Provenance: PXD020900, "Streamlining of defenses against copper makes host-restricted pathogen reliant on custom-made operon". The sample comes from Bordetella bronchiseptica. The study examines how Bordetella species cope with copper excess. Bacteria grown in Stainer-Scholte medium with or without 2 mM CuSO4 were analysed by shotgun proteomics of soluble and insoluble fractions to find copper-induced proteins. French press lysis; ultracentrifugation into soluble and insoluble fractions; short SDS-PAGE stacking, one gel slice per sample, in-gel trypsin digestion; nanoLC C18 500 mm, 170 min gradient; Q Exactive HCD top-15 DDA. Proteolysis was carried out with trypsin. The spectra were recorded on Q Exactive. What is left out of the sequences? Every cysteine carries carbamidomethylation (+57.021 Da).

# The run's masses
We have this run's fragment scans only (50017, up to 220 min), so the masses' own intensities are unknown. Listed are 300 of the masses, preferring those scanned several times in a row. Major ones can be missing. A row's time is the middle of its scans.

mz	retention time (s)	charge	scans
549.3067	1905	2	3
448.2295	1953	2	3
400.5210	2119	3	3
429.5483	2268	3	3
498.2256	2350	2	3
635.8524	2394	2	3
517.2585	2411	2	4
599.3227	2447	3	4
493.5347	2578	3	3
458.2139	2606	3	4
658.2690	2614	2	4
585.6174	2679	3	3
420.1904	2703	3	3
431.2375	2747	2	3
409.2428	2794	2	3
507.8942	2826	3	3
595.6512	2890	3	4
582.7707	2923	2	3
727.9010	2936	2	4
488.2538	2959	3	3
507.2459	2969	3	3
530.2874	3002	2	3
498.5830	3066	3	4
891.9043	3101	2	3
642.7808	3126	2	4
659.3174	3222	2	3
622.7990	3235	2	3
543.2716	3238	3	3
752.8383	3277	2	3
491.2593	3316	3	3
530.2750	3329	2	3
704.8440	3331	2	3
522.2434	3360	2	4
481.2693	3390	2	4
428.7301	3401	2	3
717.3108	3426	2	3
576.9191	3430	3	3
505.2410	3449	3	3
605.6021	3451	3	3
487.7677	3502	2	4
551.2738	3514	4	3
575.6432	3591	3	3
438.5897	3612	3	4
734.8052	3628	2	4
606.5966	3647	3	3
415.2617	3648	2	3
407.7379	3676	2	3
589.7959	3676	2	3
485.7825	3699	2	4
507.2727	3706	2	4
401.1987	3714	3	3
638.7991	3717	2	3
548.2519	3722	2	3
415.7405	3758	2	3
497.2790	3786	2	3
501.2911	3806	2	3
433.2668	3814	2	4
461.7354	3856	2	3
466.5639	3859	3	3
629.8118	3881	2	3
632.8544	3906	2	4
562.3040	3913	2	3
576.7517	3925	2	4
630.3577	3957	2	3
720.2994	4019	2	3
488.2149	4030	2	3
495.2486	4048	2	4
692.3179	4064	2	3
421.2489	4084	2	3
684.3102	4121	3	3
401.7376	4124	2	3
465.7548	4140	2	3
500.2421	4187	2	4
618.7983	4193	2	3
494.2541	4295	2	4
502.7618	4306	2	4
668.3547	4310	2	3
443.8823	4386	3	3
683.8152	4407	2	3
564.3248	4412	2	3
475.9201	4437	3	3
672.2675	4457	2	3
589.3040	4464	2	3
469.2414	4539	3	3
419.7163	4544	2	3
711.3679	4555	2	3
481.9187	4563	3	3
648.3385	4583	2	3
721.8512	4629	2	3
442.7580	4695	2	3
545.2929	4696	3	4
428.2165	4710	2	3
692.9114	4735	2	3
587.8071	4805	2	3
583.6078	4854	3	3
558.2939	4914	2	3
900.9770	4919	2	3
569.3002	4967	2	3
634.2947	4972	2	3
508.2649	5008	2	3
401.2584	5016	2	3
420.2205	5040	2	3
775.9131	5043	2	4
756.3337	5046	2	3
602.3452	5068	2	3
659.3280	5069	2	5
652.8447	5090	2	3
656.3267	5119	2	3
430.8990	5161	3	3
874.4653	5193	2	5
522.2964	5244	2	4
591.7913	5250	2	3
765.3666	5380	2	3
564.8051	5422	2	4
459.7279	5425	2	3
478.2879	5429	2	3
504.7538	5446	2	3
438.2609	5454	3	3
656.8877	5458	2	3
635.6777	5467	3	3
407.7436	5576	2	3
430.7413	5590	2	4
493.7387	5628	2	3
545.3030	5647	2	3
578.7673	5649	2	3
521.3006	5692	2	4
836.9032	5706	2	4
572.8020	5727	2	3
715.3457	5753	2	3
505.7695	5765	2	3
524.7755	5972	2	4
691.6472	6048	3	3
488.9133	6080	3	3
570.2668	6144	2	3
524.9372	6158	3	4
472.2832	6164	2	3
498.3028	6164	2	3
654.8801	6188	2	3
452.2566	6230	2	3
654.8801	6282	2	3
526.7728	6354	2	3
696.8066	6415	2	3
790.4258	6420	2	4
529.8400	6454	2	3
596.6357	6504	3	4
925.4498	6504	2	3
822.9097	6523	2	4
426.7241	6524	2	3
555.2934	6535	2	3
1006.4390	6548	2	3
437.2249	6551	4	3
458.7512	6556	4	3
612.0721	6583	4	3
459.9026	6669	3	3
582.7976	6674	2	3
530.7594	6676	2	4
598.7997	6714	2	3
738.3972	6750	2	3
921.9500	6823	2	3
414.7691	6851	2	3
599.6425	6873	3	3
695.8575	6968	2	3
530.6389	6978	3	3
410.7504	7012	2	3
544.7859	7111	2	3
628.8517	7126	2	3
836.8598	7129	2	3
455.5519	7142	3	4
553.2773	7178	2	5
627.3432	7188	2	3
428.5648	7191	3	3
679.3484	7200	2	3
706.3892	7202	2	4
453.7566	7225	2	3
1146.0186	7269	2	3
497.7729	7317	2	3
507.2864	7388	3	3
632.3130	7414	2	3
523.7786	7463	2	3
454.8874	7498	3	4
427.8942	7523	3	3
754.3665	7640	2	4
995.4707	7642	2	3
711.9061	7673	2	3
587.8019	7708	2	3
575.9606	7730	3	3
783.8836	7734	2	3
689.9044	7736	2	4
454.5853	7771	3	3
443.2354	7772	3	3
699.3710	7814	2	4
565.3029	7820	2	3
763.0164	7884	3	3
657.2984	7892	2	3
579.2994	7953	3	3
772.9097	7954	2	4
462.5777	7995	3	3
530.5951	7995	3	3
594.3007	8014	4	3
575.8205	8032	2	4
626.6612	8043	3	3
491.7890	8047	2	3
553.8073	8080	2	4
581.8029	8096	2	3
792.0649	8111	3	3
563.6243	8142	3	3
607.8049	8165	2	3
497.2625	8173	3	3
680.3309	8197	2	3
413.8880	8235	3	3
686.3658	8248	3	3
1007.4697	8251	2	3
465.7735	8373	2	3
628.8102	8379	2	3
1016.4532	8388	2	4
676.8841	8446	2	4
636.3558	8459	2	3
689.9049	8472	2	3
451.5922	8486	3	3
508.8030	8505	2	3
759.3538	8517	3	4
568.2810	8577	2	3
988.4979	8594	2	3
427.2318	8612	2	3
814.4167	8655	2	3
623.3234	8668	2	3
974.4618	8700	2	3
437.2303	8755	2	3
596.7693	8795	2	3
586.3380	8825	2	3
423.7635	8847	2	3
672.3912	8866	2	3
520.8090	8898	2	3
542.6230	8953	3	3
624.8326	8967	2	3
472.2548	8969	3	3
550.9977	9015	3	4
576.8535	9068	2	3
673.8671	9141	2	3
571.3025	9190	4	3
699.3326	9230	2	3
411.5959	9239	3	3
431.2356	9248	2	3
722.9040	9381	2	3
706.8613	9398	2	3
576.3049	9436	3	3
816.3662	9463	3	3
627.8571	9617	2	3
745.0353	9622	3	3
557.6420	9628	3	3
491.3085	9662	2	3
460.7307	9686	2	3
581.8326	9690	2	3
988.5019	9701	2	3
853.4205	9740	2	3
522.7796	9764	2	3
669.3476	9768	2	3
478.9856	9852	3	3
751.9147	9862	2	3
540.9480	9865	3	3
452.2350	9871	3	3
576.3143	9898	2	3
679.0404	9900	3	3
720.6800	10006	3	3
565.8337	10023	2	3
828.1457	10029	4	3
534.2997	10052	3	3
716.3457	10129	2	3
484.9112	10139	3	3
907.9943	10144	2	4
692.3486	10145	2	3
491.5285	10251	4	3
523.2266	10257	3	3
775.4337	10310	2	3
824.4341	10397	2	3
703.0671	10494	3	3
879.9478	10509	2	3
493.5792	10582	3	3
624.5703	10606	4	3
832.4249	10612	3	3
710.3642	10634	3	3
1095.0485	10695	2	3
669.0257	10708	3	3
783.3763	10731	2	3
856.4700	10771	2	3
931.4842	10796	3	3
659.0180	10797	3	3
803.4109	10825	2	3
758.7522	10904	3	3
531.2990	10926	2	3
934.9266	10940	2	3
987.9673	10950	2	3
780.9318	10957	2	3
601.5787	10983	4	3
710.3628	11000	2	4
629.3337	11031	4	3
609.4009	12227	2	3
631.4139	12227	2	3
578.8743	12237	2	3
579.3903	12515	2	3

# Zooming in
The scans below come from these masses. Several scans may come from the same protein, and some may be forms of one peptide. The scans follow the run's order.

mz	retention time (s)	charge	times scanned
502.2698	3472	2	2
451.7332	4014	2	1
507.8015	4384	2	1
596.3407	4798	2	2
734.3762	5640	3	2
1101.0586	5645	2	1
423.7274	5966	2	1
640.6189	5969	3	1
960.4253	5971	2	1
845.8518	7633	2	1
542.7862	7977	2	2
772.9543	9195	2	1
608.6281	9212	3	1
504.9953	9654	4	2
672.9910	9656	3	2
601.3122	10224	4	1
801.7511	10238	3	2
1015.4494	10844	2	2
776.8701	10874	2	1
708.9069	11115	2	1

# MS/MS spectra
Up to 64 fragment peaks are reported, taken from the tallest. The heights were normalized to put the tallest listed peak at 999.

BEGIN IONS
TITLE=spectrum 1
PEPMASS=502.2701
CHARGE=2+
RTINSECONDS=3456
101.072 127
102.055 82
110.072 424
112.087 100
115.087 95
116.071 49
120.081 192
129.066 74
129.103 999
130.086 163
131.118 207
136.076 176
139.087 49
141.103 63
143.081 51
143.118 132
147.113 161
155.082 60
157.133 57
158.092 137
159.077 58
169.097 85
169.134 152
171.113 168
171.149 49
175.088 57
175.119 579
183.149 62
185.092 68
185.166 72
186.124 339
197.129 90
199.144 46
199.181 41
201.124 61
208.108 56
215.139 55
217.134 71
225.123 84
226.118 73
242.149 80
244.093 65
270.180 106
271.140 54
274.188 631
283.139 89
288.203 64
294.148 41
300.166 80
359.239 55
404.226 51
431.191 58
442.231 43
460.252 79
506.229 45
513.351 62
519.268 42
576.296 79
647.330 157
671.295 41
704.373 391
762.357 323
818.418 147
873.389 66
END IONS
Peak labels:
  274.188 y2
  175.119 y1
  704.373 y6
  186.124 b2
  120.081 immonium F
  818.418 y7
  158.092 y1-NH3
  112.087 immonium R-NH3
  283.139 b3-NH3
  169.097 b2-NH3
  300.166 b3
  460.252 y4
  431.191 internal PFAD
Best hit: GKNPFADVR [99%]
Likely interfering peptide: LQDAGCALR, charge 2, m/z 502.25; its peaks: b2 242.149, y2 288.203, y3 359.239, y4 519.268, y5 576.296, y6 647.330, y7 762.357

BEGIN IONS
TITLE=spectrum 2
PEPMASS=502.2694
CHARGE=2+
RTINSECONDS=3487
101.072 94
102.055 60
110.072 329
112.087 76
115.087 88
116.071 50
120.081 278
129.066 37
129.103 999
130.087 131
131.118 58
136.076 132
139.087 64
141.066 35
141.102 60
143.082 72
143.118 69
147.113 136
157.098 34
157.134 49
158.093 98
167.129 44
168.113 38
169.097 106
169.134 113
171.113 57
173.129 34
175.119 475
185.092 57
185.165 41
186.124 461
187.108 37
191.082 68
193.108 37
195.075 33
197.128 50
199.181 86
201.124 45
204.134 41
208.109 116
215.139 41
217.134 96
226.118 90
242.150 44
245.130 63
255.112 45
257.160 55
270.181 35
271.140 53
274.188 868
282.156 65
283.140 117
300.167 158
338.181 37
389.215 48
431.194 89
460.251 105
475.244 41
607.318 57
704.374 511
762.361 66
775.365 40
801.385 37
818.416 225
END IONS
The same precursor as scan 1. The peaks in common include scan 1's b2, b3, y1, y2, y4, y6 and y7.
Peak labels:
  274.188 y2
  704.374 y6
  175.119 y1
  186.124 b2
  120.081 immonium F
  818.416 y7
  300.167 b3
  283.140 b3-NH3
  169.097 b2-NH3
  460.251 y4
  158.093 y1-NH3
  217.134 internal PF-CO
  431.194 internal PFAD
  112.087 immonium R-NH3
  282.156 b3-H2O
  245.130 internal PF
  607.318 y5
  257.160 y2-NH3
  389.215 y3
  168.113 b2-H2O
  801.385 y7-NH3
Best hit: GKNPFADVR [99%]

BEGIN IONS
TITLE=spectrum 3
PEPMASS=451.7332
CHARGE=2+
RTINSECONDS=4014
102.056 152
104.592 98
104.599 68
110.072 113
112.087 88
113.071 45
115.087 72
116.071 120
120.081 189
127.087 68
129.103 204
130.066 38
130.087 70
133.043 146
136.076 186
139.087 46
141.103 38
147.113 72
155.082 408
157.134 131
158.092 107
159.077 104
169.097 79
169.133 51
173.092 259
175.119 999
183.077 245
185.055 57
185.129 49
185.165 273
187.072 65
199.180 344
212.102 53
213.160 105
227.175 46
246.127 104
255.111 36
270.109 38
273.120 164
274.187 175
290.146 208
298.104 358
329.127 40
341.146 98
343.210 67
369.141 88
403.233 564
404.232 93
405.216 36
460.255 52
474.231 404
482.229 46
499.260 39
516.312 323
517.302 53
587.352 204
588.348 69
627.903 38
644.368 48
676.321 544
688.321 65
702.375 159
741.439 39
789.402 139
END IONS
Peak labels:
  175.119 y1
  403.233 y3
  298.104 b3-H2O
  199.180 internal II-CO
  516.312 y4
  173.092 a2
  183.077 b2-H2O
  290.146 y2
  587.352 y5
  273.120 y2-NH3
  702.375 y6
  102.056 a1
  157.134 internal AI-CO
  158.092 y1-NH3
  159.077 internal AD-CO
  112.087 immonium R-NH3
  369.141 b4-H2O
  187.072 internal AD
  185.129 internal AI
  482.229 b5-H2O
  227.175 internal II
Best hit: EADAIIDR [99%]

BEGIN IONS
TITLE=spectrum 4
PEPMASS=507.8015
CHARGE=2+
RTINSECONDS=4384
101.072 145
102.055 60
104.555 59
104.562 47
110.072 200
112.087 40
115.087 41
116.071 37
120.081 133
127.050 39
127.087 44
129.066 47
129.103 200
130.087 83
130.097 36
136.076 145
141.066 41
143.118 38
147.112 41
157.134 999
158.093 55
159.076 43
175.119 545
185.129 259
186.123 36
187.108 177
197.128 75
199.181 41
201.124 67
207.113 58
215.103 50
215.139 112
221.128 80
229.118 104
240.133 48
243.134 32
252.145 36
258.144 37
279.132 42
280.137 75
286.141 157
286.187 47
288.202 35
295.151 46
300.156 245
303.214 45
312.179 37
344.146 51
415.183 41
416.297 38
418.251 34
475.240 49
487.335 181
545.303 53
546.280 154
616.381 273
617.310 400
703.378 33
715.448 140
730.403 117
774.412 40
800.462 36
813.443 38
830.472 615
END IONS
Peak labels:
  157.134 a2
  830.472 y7
  175.119 y1
  616.381 y5
  185.129 b2
  300.156 b3
  487.335 y4
  187.108 internal DV-CO
  715.448 y6
  229.118 internal ID
  201.124 internal ID-CO
  102.055 immonium E
  158.093 y1-NH3
  344.146 internal DVE
  215.103 internal DV
  286.187 y2-NH3
  303.214 y2
  415.183 internal DVEA
  112.087 immonium R-NH3
  813.443 y7-NH3
  416.297 y3
Best hit: AIDVEAIKR [99%]
Likely interfering peptide: GDLIAAYHR, charge 2, m/z 508.27; its peaks: b3 286.141, y2 312.179, y3 475.240, y4 546.280, y6 730.403

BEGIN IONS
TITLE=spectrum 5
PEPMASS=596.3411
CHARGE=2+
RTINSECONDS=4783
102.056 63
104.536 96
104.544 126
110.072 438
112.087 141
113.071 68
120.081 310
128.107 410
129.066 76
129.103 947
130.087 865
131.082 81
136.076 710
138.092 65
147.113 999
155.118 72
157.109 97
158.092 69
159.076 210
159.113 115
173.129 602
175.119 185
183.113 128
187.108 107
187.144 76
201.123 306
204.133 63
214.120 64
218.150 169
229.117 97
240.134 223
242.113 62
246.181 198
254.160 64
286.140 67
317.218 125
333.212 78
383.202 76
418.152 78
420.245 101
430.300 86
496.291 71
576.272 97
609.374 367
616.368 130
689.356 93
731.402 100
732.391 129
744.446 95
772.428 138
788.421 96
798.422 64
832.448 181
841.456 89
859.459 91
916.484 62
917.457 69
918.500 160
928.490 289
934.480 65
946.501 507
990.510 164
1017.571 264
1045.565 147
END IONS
Peak labels:
  147.113 y1
  129.103 y1-H2O
  130.087 y1-NH3
  136.076 immonium Y
  946.501 b8
  609.374 b5
  928.490 b8-H2O
  1017.571 y9-H2O
  246.181 y2
  918.500 a8
  1045.565 b9
  112.087 immonium R-NH3
  772.428 b6
  159.113 internal SV-CO
  187.108 internal SV
  420.245 y4
  859.459 b7
  841.456 b7-H2O
  333.212 y3
  383.202 b3
  496.291 b4
  254.160 b2
  102.056 immonium E
Best hit: RPELLYSSVK [99%]

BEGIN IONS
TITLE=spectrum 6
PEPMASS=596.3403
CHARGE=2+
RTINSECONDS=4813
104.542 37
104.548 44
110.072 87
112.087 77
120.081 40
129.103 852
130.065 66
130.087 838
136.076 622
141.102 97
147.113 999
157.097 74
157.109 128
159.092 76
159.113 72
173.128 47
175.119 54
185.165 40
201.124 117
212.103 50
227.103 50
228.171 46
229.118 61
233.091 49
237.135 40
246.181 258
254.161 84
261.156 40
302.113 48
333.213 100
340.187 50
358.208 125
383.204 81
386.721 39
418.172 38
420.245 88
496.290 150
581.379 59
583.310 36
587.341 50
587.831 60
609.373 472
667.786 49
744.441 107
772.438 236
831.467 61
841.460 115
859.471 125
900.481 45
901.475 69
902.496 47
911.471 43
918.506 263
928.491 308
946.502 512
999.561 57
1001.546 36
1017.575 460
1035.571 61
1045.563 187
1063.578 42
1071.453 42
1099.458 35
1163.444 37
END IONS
The same precursor as scan 5. Recurring here: that scan's b6, b7, b8, b9, y1, y2, y3 and y4.
Peak labels:
  147.113 y1
  129.103 y1-H2O
  130.087 y1-NH3
  136.076 immonium Y
  946.502 b8
  609.373 b5
  1017.575 y9-H2O
  928.491 b8-H2O
  918.506 a8
  246.181 y2
  772.438 b6
  1045.563 b9
  496.290 b4
  859.471 b7
  841.460 b7-H2O
  744.441 a6
  333.213 y3
  420.245 y4
  254.161 b2
  383.204 b3
  112.087 immonium R-NH3
  1035.571 y9
  587.831 prec-NH3²⁺
  581.379 a5
  340.187 y6-NH3²⁺
  227.103 internal PE
  587.341 prec-H2O²⁺
  228.171 y2-H2O
  237.135 b2-NH3
  386.721 b6²⁺
  583.310 y5
Best hit: RPELLYSSVK [99%]

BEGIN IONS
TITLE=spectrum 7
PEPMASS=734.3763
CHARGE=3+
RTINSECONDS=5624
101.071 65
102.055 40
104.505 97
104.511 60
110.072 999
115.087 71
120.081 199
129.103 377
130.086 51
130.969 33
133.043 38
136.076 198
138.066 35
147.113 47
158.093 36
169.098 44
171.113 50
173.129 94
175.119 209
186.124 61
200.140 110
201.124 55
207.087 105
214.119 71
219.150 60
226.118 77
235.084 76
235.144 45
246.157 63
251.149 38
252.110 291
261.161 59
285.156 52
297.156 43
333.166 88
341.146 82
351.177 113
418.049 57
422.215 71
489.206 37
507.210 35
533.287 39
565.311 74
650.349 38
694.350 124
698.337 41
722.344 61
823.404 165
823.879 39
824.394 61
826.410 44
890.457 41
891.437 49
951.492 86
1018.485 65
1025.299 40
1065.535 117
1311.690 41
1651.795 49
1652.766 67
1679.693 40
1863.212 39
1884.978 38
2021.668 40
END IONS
Peak labels:
  110.072 immonium H
  252.110 b2
  175.119 y1
  120.081 immonium F
  823.404 y7
  694.350 y6
  1065.535 y9
  351.177 b3
  200.140 internal AK
  333.166 b3-H2O
  951.492 y8
  341.146 internal PQD
  226.118 internal PQ
  235.084 b2-NH3
  565.311 y5
  422.215 b4
  214.119 internal NV
  101.071 immonium Q
  246.157 y2
  186.124 internal NV-CO
  285.156 internal NVA
  171.113 internal VA
  826.410 y14²⁺
  890.457 b8
  102.055 immonium E
  533.287 b5-NH3
  158.093 y1-NH3
  507.210 internal EETF
Best hit: HNVAKPQDFVNKEETFAAR [99%]

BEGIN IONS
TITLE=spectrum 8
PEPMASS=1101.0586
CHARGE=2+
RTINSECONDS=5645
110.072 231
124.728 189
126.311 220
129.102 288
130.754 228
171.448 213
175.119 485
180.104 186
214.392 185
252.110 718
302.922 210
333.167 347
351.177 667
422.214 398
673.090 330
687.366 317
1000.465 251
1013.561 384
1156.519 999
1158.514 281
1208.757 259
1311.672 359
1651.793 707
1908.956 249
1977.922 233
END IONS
The same neutral mass as scan 7, at another charge and at about the same time. Shared peaks include that scan's b2, b3, b4 and y1.
Peak labels:
  252.110 b2
  1651.793 y14
  351.177 b3
  175.119 y1
  422.214 b4
  1311.672 y11
  333.167 b3-H2O
  110.072 immonium H
Best hit: HNVAKPQDFVNKEETFAAR [90%]

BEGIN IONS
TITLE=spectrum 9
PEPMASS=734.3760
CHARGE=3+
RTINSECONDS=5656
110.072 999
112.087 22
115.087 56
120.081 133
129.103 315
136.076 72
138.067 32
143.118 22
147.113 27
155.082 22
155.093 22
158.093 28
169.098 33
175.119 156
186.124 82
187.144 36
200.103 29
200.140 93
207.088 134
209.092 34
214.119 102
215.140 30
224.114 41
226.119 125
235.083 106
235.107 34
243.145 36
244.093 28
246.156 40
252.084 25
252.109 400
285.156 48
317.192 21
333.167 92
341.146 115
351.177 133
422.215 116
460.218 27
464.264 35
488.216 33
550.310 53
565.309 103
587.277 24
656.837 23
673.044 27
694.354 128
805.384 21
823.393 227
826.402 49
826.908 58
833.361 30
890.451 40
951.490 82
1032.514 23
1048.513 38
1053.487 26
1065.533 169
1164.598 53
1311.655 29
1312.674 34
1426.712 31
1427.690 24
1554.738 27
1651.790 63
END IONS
Same precursor as scan 7. Shared peaks include scan 7's y1, y2, y5, y6, y7, y8, y9 and y14²⁺.
Peak labels:
  110.072 immonium H
  252.109 b2
  823.393 y7
  1065.533 y9
  175.119 y1
  120.081 immonium F
  351.177 b3
  694.354 y6
  226.119 internal PQ
  422.215 b4
  341.146 internal PQD
  235.083 b2-NH3
  565.309 y5
  214.119 internal NV
  200.140 internal AK
  333.167 b3-H2O
  186.124 internal NV-CO
  951.490 y8
  1651.790 y14
  826.908 y14²⁺ isotope
  550.310 b5
  1164.598 y10
  826.402 y14²⁺
  285.156 internal NVA
  224.114 a2
  246.156 y2
  890.451 b8
  1048.513 y9-NH3
  243.145 internal NK
  464.264 y4
  488.216 internal PQDF
  1426.712 y12
  1311.655 y11
  158.093 y1-NH3
  244.093 internal QD
  1554.738 y13
  1032.514 y18²⁺
  112.087 immonium R-NH3
  317.192 y3
  805.384 y7-H2O
Best hit: HNVAKPQDFVNKEETFAAR [99%]

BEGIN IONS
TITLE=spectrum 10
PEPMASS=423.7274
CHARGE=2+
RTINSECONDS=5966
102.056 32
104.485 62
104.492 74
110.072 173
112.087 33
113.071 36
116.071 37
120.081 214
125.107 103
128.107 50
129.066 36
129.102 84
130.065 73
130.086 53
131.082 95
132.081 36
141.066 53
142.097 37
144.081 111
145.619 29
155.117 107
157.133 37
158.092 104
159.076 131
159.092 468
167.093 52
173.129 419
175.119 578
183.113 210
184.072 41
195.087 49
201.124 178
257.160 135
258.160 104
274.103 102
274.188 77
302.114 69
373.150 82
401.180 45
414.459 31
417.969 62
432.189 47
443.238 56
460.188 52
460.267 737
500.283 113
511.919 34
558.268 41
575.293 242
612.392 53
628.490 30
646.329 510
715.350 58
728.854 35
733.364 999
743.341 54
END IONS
Peak labels:
  733.364 y6
  460.267 y3
  175.119 y1
  646.329 y5
  159.092 immonium W
  173.129 a2
  575.293 y4
  183.113 b2-H2O
  201.124 b2
  257.160 y2-NH3
  159.076 internal SA
  158.092 y1-NH3
  274.103 internal SAD
  131.082 internal SA-CO
  373.150 internal ADW
  274.188 y2
  302.114 internal DW
  715.350 y6-H2O
  443.238 y3-NH3
  141.066 internal SA-H2O
  401.180 internal DWV
  558.268 y4-NH3
  112.087 immonium R-NH3
Best hit: LSADWVR [99%]

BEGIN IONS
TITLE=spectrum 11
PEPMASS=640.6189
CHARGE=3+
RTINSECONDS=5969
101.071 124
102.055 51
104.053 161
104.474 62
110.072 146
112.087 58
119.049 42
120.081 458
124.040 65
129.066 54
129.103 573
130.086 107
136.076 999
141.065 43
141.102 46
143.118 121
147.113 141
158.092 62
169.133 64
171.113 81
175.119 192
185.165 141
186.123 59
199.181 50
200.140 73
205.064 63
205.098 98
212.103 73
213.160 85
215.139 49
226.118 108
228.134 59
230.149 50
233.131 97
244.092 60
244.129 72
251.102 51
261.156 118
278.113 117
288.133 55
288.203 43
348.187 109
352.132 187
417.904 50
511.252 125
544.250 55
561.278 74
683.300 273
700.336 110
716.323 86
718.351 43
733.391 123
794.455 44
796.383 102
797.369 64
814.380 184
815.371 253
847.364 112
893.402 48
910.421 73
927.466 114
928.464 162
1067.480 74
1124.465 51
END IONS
Peak labels:
  136.076 immonium Y
  129.103 y1-H2O
  683.300 y6
  352.132 internal GMY
  104.053 immonium M
  147.113 y1
  511.252 y4
  261.156 y2
  847.364 b9
  348.187 y3
  130.086 y1-NH3
  796.383 y7
  716.323 b8
  910.421 y8
  244.129 y2-NH3
  244.092 internal GEG
  1124.465 b11
  102.055 immonium E
  230.149 b2
  893.402 y8-NH3
Best hit: TKGEGADGMYNLGDYSNK [99%]

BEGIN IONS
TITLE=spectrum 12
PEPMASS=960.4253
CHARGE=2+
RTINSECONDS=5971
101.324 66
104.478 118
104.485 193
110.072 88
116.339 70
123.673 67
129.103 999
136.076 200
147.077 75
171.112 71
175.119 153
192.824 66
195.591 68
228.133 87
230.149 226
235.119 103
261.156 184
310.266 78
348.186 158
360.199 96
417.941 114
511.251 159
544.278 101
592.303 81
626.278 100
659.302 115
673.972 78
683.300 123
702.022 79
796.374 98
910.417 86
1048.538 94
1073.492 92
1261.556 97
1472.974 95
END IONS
The same neutral mass as scan 11, in a different charge state and at about the same time. Shared peaks include scan 11's b2, y2, y3, y4, y6, y7 and y8.
Peak labels:
  129.103 y1-H2O
  230.149 b2
  136.076 immonium Y
  261.156 y2
  511.251 y4
  348.186 y3
  683.300 y6
  659.302 b7
  544.278 b6
  626.278 y5
  796.374 y7
  1261.556 y11
  1073.492 y9
  910.417 y8
Best hit: TKGEGADGMYNLGDYSNK [99%]

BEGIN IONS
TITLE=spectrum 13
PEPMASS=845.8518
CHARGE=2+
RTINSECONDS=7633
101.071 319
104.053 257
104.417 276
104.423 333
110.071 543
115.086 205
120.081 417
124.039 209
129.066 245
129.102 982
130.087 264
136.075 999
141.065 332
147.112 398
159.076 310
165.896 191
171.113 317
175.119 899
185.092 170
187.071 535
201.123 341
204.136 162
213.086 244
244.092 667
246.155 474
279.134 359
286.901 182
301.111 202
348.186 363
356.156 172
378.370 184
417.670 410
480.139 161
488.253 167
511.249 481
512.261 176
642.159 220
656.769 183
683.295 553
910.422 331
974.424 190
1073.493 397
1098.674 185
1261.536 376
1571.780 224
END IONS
Relative to scan 11, the neutral mass is about 229.15 Da lighter. Shared peaks include that scan's y1, y3, y4, y6 and y8.
Peak labels:
  136.075 immonium Y
  129.102 y1-H2O
  244.092 b3
  683.295 y6
  187.071 b2
  511.249 y4
  147.112 y1
  1073.493 y9
  1261.536 y11
  348.186 y3
  910.422 y8
  159.076 a2
  130.087 y1-NH3
  104.053 immonium M
  301.111 internal GADG
Best hit: GEGADGMYNLGDYSNK [99%]

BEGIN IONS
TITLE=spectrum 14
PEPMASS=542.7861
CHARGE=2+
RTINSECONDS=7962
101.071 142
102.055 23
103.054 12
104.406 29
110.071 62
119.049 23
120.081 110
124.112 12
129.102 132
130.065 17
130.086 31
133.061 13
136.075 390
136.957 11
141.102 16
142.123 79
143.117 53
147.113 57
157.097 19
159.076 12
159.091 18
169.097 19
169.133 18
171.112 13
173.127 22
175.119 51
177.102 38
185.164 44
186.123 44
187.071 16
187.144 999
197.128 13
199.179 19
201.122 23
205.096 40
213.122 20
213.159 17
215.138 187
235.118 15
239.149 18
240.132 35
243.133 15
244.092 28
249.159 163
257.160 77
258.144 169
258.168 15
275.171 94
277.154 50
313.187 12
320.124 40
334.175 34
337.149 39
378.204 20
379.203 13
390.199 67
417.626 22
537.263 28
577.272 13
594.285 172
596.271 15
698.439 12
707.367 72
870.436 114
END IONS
Peak labels:
  187.144 a2
  136.075 immonium Y
  215.138 b2
  594.285 y5
  258.144 y2-NH3
  249.159 internal IY-CO
  101.071 immonium Q
  129.102 y1-H2O
  870.436 y7
  120.081 immonium F
  275.171 y2
  257.160 y2-H2O
  707.367 y6
  390.199 y3
  147.113 y1
  143.117 internal LG-CO
  277.154 internal IY
  205.096 internal GF
  320.124 internal GFD
  177.102 internal GF-CO
  334.175 internal YLG
  130.086 y1-NH3
  537.263 y4
  244.092 internal DQ
  378.204 b3
  171.112 internal LG
  197.128 b2-H2O
  577.272 y5-NH3
Best hit: TIYLGFDQK [50%] or TIYIGFDQK [50%]
Mass alone cannot separate the I and L versions.

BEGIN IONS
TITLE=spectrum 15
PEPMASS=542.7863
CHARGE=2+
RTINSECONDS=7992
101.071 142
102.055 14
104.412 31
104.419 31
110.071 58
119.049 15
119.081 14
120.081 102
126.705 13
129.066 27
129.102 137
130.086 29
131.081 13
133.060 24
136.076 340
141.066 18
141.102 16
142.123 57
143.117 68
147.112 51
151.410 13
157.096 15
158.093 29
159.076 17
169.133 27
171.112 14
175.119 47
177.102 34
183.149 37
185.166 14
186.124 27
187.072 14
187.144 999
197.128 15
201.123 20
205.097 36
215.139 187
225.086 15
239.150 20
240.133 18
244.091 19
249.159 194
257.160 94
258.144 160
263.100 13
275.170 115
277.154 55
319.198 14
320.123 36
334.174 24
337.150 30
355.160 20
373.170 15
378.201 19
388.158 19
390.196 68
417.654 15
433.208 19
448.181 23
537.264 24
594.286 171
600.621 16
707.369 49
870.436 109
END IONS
Peak labels:
  187.144 a2
  136.076 immonium Y
  249.159 internal IY-CO
  215.139 b2
  594.286 y5
  258.144 y2-NH3
  101.071 immonium Q
  129.102 y1-H2O
  275.170 y2
  870.436 y7
  120.081 immonium F
  257.160 y2-H2O
  390.196 y3
  143.117 internal LG-CO
  277.154 internal IY
  147.112 y1
  707.369 y6
  320.123 internal GFD
  205.097 internal GF
  177.102 internal GF-CO
  130.086 y1-NH3
  334.174 internal YLG
  537.264 y4
  448.181 internal GFDQ
  378.201 b3
  433.208 internal LGFD
  244.091 internal DQ
  197.128 b2-H2O
  373.170 y3-NH3
  171.112 internal LG
  263.100 internal FD
Best hit: TIYLGFDQK [50%] or TIYIGFDQK [50%]
Mass alone cannot separate the I and L versions.

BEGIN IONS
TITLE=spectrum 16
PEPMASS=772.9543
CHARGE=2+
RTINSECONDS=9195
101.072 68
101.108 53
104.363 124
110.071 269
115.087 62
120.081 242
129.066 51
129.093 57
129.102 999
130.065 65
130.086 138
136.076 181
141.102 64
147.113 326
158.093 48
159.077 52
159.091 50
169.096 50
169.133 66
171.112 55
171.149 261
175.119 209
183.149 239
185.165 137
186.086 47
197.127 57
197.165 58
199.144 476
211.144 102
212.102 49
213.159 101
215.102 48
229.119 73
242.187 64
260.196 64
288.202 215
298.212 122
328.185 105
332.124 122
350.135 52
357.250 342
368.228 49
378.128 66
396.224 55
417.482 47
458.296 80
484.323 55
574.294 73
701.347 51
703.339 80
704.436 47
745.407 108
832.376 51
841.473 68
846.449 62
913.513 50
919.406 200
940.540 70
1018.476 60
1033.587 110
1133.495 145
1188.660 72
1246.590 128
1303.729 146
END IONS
Peak labels:
  129.102 y1-H2O
  357.250 y3
  147.113 y1
  120.081 immonium F
  1303.729 y12
  130.086 y1-NH3
  1033.587 y9
  328.185 internal EVV
  458.296 y4
  1188.660 b11
  940.540 b9
  841.473 b8
  260.196 y2
  242.187 b2
  396.224 b4-NH3
  101.108 a1
  704.436 y6
Best hit: KIGNVTEVVFTPIK [99%]

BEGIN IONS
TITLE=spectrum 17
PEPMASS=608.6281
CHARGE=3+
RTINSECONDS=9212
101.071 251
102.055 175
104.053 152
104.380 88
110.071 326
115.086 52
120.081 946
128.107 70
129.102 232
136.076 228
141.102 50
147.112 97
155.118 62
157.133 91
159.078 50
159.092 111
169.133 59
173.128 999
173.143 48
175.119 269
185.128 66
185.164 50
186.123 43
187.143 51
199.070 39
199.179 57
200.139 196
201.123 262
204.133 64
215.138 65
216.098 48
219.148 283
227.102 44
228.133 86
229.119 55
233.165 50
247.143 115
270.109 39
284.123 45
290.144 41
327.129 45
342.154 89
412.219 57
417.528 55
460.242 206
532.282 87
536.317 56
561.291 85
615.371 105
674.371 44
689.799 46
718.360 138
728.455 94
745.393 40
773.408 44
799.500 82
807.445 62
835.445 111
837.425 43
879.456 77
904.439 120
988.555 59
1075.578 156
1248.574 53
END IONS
Peak labels:
  173.128 a2
  120.081 immonium F
  175.119 y1
  201.123 b2
  102.055 immonium E
  718.360 y5
  904.439 y6
  159.092 immonium W
  532.282 y4
  1248.574 y9
  290.144 y2
Best hit: TVFVENTEWWNKDR [99%]

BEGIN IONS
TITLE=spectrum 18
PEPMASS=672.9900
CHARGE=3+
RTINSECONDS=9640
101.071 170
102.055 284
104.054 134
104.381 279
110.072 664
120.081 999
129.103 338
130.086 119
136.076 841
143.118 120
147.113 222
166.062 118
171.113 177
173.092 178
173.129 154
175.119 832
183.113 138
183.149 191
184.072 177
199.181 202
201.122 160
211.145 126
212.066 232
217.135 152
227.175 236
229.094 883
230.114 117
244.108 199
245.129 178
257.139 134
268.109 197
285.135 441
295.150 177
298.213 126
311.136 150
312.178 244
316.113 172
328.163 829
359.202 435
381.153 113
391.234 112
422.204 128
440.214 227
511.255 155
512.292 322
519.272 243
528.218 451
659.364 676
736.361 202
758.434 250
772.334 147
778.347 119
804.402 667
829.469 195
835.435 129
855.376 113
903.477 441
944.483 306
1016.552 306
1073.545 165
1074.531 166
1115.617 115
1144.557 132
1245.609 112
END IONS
Peak labels:
  120.081 immonium F
  229.094 b4²⁺
  175.119 y1
  659.364 y5
  110.072 immonium H
  528.218 b5
  285.135 b2
  512.292 y4
  944.483 y8
  102.055 immonium E
  758.434 y6
  312.178 y2
  736.361 y13-H2O²⁺
  829.469 y7
  173.092 internal TA
  245.129 internal PF
  171.113 internal AV
  295.150 y2-NH3
  316.113 internal AED
  1073.545 y9
  201.122 internal SI
  173.129 internal SI-CO
  217.135 internal PF-CO
  772.334 b7
  183.113 internal SI-H2O
  257.139 a2
  1144.557 y10
  143.118 internal AV-CO
  381.153 internal HDGA
  855.376 b8-H2O
  1245.609 y11
Best hit: FHDGAPFTAEDAVFSIHR [99%]

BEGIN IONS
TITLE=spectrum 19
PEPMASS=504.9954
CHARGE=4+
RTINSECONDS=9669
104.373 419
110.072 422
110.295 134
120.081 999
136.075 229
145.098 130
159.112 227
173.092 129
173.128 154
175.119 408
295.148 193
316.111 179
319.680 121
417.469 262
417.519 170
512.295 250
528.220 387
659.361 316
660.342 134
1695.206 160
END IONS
Same neutral mass as scan 18, in a different charge state and at about the same time. Recurring here: that scan's b5, y1, y4 and y5.
Peak labels:
  120.081 immonium F
  110.072 immonium H
  175.119 y1
  528.220 b5
  659.361 y5
  512.295 y4
  295.148 y2-NH3
  316.111 internal AED
  145.098 internal TA-CO
  173.092 internal TA
Best hit: FHDGAPFTAEDAVFSIHR [60%]

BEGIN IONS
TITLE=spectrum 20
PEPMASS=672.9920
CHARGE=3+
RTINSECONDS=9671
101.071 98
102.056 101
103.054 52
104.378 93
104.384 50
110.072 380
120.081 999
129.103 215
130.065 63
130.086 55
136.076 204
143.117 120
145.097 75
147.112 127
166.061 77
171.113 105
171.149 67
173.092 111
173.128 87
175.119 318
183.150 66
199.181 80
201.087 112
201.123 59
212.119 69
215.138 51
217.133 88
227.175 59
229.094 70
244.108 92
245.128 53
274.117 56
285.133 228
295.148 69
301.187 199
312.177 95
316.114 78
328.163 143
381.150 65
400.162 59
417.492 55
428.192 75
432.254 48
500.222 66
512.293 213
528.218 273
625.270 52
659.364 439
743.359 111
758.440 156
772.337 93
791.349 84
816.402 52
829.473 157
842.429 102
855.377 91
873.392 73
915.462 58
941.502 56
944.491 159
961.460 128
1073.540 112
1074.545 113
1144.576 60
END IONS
Same precursor as scan 18. The peaks in common include that scan's y2, y4, y5, y6, y7, y8, y9 and y10.
Peak labels:
  120.081 immonium F
  659.364 y5
  110.072 immonium H
  175.119 y1
  528.218 b5
  285.133 b2
  512.293 y4
  944.491 y8
  829.473 y7
  758.440 y6
  143.117 internal AV-CO
  1074.545 y9 isotope
  1073.540 y9
  201.087 internal AE
  173.092 internal TA
  171.113 internal AV
  102.056 immonium E
  312.177 y2
  772.337 b7
  855.377 b8-H2O
  217.133 internal PF-CO
  173.128 internal SI-CO
  316.114 internal AED
  145.097 internal TA-CO
  428.192 b8-H2O²⁺
  873.392 b8
  229.094 b4²⁺
  295.148 y2-NH3
  500.222 a5
  381.150 internal HDGA
  1144.576 y10
  201.123 internal SI
  400.162 b3
  245.128 internal PF
  625.270 b6
Best hit: FHDGAPFTAEDAVFSIHR [99%]

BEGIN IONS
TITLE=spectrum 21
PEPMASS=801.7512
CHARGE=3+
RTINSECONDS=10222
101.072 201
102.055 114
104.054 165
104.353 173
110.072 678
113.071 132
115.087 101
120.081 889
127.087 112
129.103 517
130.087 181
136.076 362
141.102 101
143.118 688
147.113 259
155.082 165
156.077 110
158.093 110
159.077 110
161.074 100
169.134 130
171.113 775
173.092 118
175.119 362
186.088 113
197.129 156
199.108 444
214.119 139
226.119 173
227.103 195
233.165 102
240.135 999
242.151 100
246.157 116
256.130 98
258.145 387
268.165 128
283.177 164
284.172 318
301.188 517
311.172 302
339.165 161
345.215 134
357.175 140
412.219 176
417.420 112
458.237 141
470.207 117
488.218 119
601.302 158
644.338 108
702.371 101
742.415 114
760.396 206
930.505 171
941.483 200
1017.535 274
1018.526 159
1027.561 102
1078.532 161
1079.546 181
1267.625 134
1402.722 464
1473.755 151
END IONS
Peak labels:
  240.135 b3-H2O
  171.113 b2
  143.118 a2
  110.072 immonium H
  129.103 y1-H2O
  1402.722 y12
  199.108 internal PT
  258.145 b3
  284.172 y2
  311.172 b4-H2O
  147.113 y1
  101.072 immonium Q
  941.483 y8
  1079.546 b12-H2O
  130.087 y1-NH3
  226.119 internal PQ
  104.054 immonium M
  1078.532 y9
  601.302 internal PTGTMI
  1473.755 y13
  357.175 internal SAPT
  488.218 internal WTEA
  102.055 immonium E
  159.077 internal SA
  644.338 y11-H2O²⁺
  256.130 internal SAP
Best hit: GLSAPTGTMIAPQVHGWTEALHK as its M+1 isotope [90%]

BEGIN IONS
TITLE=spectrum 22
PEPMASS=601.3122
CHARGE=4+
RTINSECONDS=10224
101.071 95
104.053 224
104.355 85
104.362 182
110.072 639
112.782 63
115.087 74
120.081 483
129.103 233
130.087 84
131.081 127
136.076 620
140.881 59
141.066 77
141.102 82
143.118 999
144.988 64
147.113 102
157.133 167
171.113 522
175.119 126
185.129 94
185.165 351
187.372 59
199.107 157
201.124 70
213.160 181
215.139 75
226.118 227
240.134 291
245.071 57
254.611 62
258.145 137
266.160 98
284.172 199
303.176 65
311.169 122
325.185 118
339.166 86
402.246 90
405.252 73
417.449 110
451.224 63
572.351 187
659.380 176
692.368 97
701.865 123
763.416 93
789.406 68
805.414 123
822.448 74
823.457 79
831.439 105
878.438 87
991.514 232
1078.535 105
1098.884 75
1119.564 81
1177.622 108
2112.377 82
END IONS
Peak labels:
  143.118 a2
  110.072 immonium H
  171.113 b2
  240.134 b3-H2O
  129.103 y1-H2O
  104.053 immonium M
  284.172 y2
  258.145 b3
  701.865 y12²⁺
  311.169 b4-H2O
  325.185 internal PQV
  1078.535 y9
  147.113 y1
  266.160 y2-H2O
  101.071 immonium Q
  130.087 y1-NH3
  1119.564 b22-H2O²⁺
Best hit: GLSAPTGTMIAPQVHGWTEALHK [90%]
Likely interfering peptide: KLYPNVDFYSGIVQR, charge 3, m/z 600.32; its peaks: y1 175.119, y2 303.176, y3 402.246, b3 405.252, y5 572.351, y6 659.380, y7 822.448

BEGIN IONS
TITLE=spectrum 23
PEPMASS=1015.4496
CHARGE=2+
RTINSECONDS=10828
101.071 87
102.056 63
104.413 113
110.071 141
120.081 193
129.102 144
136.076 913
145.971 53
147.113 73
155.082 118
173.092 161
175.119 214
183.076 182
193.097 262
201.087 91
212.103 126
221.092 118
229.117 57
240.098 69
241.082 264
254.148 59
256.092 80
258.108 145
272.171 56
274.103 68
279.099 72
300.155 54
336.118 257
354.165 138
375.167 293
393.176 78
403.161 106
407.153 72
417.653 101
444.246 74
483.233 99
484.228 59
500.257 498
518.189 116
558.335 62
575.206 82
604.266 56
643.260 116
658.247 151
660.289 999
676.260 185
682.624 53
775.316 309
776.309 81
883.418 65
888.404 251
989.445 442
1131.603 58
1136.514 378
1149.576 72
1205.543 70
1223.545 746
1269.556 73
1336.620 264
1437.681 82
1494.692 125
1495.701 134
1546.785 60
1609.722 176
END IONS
Peak labels:
  660.289 y5
  136.076 immonium Y
  1223.545 y10
  500.257 y4
  989.445 y8
  1136.514 y9
  775.316 y6
  1336.620 y11
  193.097 internal GY-CO
  336.118 internal GYD
  888.404 y7
  175.119 y1
  120.081 immonium F
  676.260 b7-H2O
  183.076 b2-H2O
  1609.722 y14
  173.092 a2
  258.108 b3
  1495.701 y13 isotope
  212.103 internal PN
  1494.692 y13
  221.092 internal GY
  643.260 y5-NH3
  518.189 b5-H2O
  403.161 b4-H2O
  483.233 y4-NH3
  201.087 b2
  1437.681 y12
  575.206 b6-H2O
  256.092 internal DGT-H2O
  407.153 internal AGYD
  279.099 internal YD
  1205.543 y10-H2O
  240.098 b3-H2O
  274.103 internal DGT
  102.056 a1
  229.117 internal LD
Best hit: EAGYDGTLSFTLDCPNNR [99%]

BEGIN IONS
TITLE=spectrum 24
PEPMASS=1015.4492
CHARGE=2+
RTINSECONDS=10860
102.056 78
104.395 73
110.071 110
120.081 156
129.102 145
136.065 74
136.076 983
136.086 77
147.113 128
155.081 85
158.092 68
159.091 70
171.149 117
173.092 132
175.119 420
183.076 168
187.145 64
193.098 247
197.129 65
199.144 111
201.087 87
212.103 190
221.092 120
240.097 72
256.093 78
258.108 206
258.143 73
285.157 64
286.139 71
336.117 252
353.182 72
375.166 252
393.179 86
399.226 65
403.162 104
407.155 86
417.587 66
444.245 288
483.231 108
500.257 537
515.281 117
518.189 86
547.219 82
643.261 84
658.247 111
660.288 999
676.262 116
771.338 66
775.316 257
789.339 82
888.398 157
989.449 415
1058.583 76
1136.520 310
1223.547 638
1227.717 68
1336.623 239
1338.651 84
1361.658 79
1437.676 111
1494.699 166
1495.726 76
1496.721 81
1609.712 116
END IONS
Same precursor as scan 23. Shared peaks include that scan's y6, y7, y8, y9, y10, y11, y12 and y13.
Peak labels:
  660.288 y5
  136.076 immonium Y
  1223.547 y10
  500.257 y4
  175.119 y1
  989.449 y8
  1136.520 y9
  775.316 y6
  336.117 internal GYD
  193.098 internal GY-CO
  1336.623 y11
  258.108 b3
  212.103 internal PN
  183.076 b2-H2O
  1494.699 y13
  888.398 y7
  120.081 immonium F
  173.092 a2
  221.092 internal GY
  676.262 b7-H2O
  1437.676 y12
  483.231 y4-NH3
  403.162 b4-H2O
  201.087 b2
  518.189 b5-H2O
  407.155 internal AGYD
  643.261 y5-NH3
  789.339 b8-H2O
  102.056 a1
  240.097 b3-H2O
  158.092 y1-NH3
Best hit: EAGYDGTLSFTLDCPNNR [99%]

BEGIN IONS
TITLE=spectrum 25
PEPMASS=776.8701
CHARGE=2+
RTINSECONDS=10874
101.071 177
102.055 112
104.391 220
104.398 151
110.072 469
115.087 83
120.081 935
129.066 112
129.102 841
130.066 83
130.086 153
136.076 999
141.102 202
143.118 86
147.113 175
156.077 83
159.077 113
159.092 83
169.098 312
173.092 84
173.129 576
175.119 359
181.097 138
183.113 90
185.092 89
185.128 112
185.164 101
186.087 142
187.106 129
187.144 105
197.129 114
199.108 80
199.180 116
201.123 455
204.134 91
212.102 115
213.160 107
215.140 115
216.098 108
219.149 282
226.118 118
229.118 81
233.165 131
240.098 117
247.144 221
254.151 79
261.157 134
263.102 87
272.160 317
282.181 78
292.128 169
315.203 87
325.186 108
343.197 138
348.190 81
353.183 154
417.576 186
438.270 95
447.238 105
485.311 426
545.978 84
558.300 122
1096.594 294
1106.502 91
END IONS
Peak labels:
  120.081 immonium F
  129.102 y1-H2O
  173.129 a2
  201.123 b2
  147.113 y1
  130.086 y1-NH3
  261.157 y2
  558.300 b5-H2O
  102.055 immonium E
  447.238 y3
  1106.502 b9
  183.113 b2-H2O
  159.092 immonium W
  348.190 b3
Best hit: TVFVENTEWWNK [90%]

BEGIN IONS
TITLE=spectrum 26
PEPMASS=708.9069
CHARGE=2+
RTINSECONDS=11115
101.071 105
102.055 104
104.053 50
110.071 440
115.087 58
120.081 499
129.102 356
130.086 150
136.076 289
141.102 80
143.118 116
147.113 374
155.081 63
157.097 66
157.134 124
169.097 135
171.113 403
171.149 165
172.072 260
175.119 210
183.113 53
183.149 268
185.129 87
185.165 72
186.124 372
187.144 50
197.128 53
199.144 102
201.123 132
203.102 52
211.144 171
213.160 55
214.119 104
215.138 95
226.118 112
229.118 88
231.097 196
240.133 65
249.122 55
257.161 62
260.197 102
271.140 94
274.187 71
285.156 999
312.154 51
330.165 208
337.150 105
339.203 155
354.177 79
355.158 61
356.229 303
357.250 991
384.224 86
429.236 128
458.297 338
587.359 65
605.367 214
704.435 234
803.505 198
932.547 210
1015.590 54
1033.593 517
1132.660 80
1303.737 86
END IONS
Against scan 16, the neutral mass is about 128.09 Da lighter. Recurring here: scan 16's y1, y2, y3, y4, y6, y9 and y12.
Peak labels:
  285.156 b3
  357.250 y3
  1033.593 y9
  120.081 immonium F
  171.113 b2
  147.113 y1
  186.124 internal NV-CO
  129.102 y1-H2O
  458.297 y4
  356.229 a4
  183.149 internal PI-CO
  172.072 internal GN
  704.435 y6
  605.367 y5
  932.547 y8
  330.165 internal VTE
  803.505 y7
  231.097 internal TE
  211.144 internal PI
  171.149 internal VV-CO
  130.086 y1-NH3
  201.123 internal VT
  429.236 internal VTEV
  143.118 a2
  102.055 immonium E
  214.119 internal NV
  199.144 internal VV
  260.197 y2
  271.140 internal GNV
  229.118 internal EV
  384.224 b4
  1303.737 y12
  1132.660 y10
  587.359 y5-H2O
  257.161 a3
  249.122 internal FT
  1015.590 y9-H2O
  183.113 internal VT-H2O
  203.102 internal TE-CO
  312.154 internal VTE-H2O
Best hit: IGNVTEVVFTPIK [99%]

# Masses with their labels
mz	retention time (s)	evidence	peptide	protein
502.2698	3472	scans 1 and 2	GKNPFADVR	Binding-protein-dependent transport protein (Periplasmic) (A0A0H3LYG3)
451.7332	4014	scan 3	EADAIIDR	Binding-protein-dependent transport protein (Periplasmic) (A0A0H3LYG3)
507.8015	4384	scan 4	AIDVEAIKR	Binding-protein-dependent transport protein (Periplasmic) (A0A0H3LYG3)
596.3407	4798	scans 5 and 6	RPELLYSSVK	Binding-protein-dependent transport protein (Periplasmic) (A0A0H3LYG3)
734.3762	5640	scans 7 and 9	HNVAKPQDFVNKEETFAAR	Binding-protein-dependent transport protein (Periplasmic) (A0A0H3LYG3)
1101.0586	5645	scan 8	HNVAKPQDFVNKEETFAAR	Binding-protein-dependent transport protein (Periplasmic) (A0A0H3LYG3)
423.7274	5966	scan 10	LSADWVR	Binding-protein-dependent transport protein (Periplasmic) (A0A0H3LYG3)
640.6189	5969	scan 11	TKGEGADGMYNLGDYSNK	Binding-protein-dependent transport protein (Periplasmic) (A0A0H3LYG3)
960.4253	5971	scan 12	TKGEGADGMYNLGDYSNK	Binding-protein-dependent transport protein (Periplasmic) (A0A0H3LYG3)
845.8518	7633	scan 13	GEGADGMYNLGDYSNK	Binding-protein-dependent transport protein (Periplasmic) (A0A0H3LYG3)
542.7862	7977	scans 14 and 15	TIYLGFDQK (I or L uncertain)	Binding-protein-dependent transport protein (Periplasmic) (A0A0H3LYG3)
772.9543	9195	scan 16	KIGNVTEVVFTPIK	Binding-protein-dependent transport protein (Periplasmic) (A0A0H3LYG3)
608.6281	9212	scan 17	TVFVENTEWWNKDR	Binding-protein-dependent transport protein (Periplasmic) (A0A0H3LYG3)
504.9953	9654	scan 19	FHDGAPFTAEDAVFSIHR (uncertain)	Binding-protein-dependent transport protein (Periplasmic) (A0A0H3LYG3), if the peptide is right
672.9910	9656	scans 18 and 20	FHDGAPFTAEDAVFSIHR	Binding-protein-dependent transport protein (Periplasmic) (A0A0H3LYG3)
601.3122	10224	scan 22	GLSAPTGTMIAPQVHGWTEALHK	Binding-protein-dependent transport protein (Periplasmic) (A0A0H3LYG3)
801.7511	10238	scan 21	GLSAPTGTMIAPQVHGWTEALHK as its M+1 isotope	Binding-protein-dependent transport protein (Periplasmic) (A0A0H3LYG3)
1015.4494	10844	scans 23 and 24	EAGYDGTLSFTLDCPNNR	Binding-protein-dependent transport protein (Periplasmic) (A0A0H3LYG3)
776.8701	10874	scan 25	TVFVENTEWWNK	Binding-protein-dependent transport protein (Periplasmic) (A0A0H3LYG3)
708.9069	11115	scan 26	IGNVTEVVFTPIK	Binding-protein-dependent transport protein (Periplasmic) (A0A0H3LYG3)

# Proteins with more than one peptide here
- Scans 1, 2, 3, 4, 5, 6, 7, 8, 9, 10, 11, 12, 13, 14, 15, 16, 17, 18, 20, 21, 22, 23, 24, 25 and 26: 16 peptides of Binding-protein-dependent transport protein (Periplasmic) (BB4028, A0A0H3LYG3). These scans cover residues 92-109, 164-182, 201-228, 270-297, 305-313, 318-340, 355-372, 437-462 and 515-521 of its 523 residues. Scan 19 may belong here too.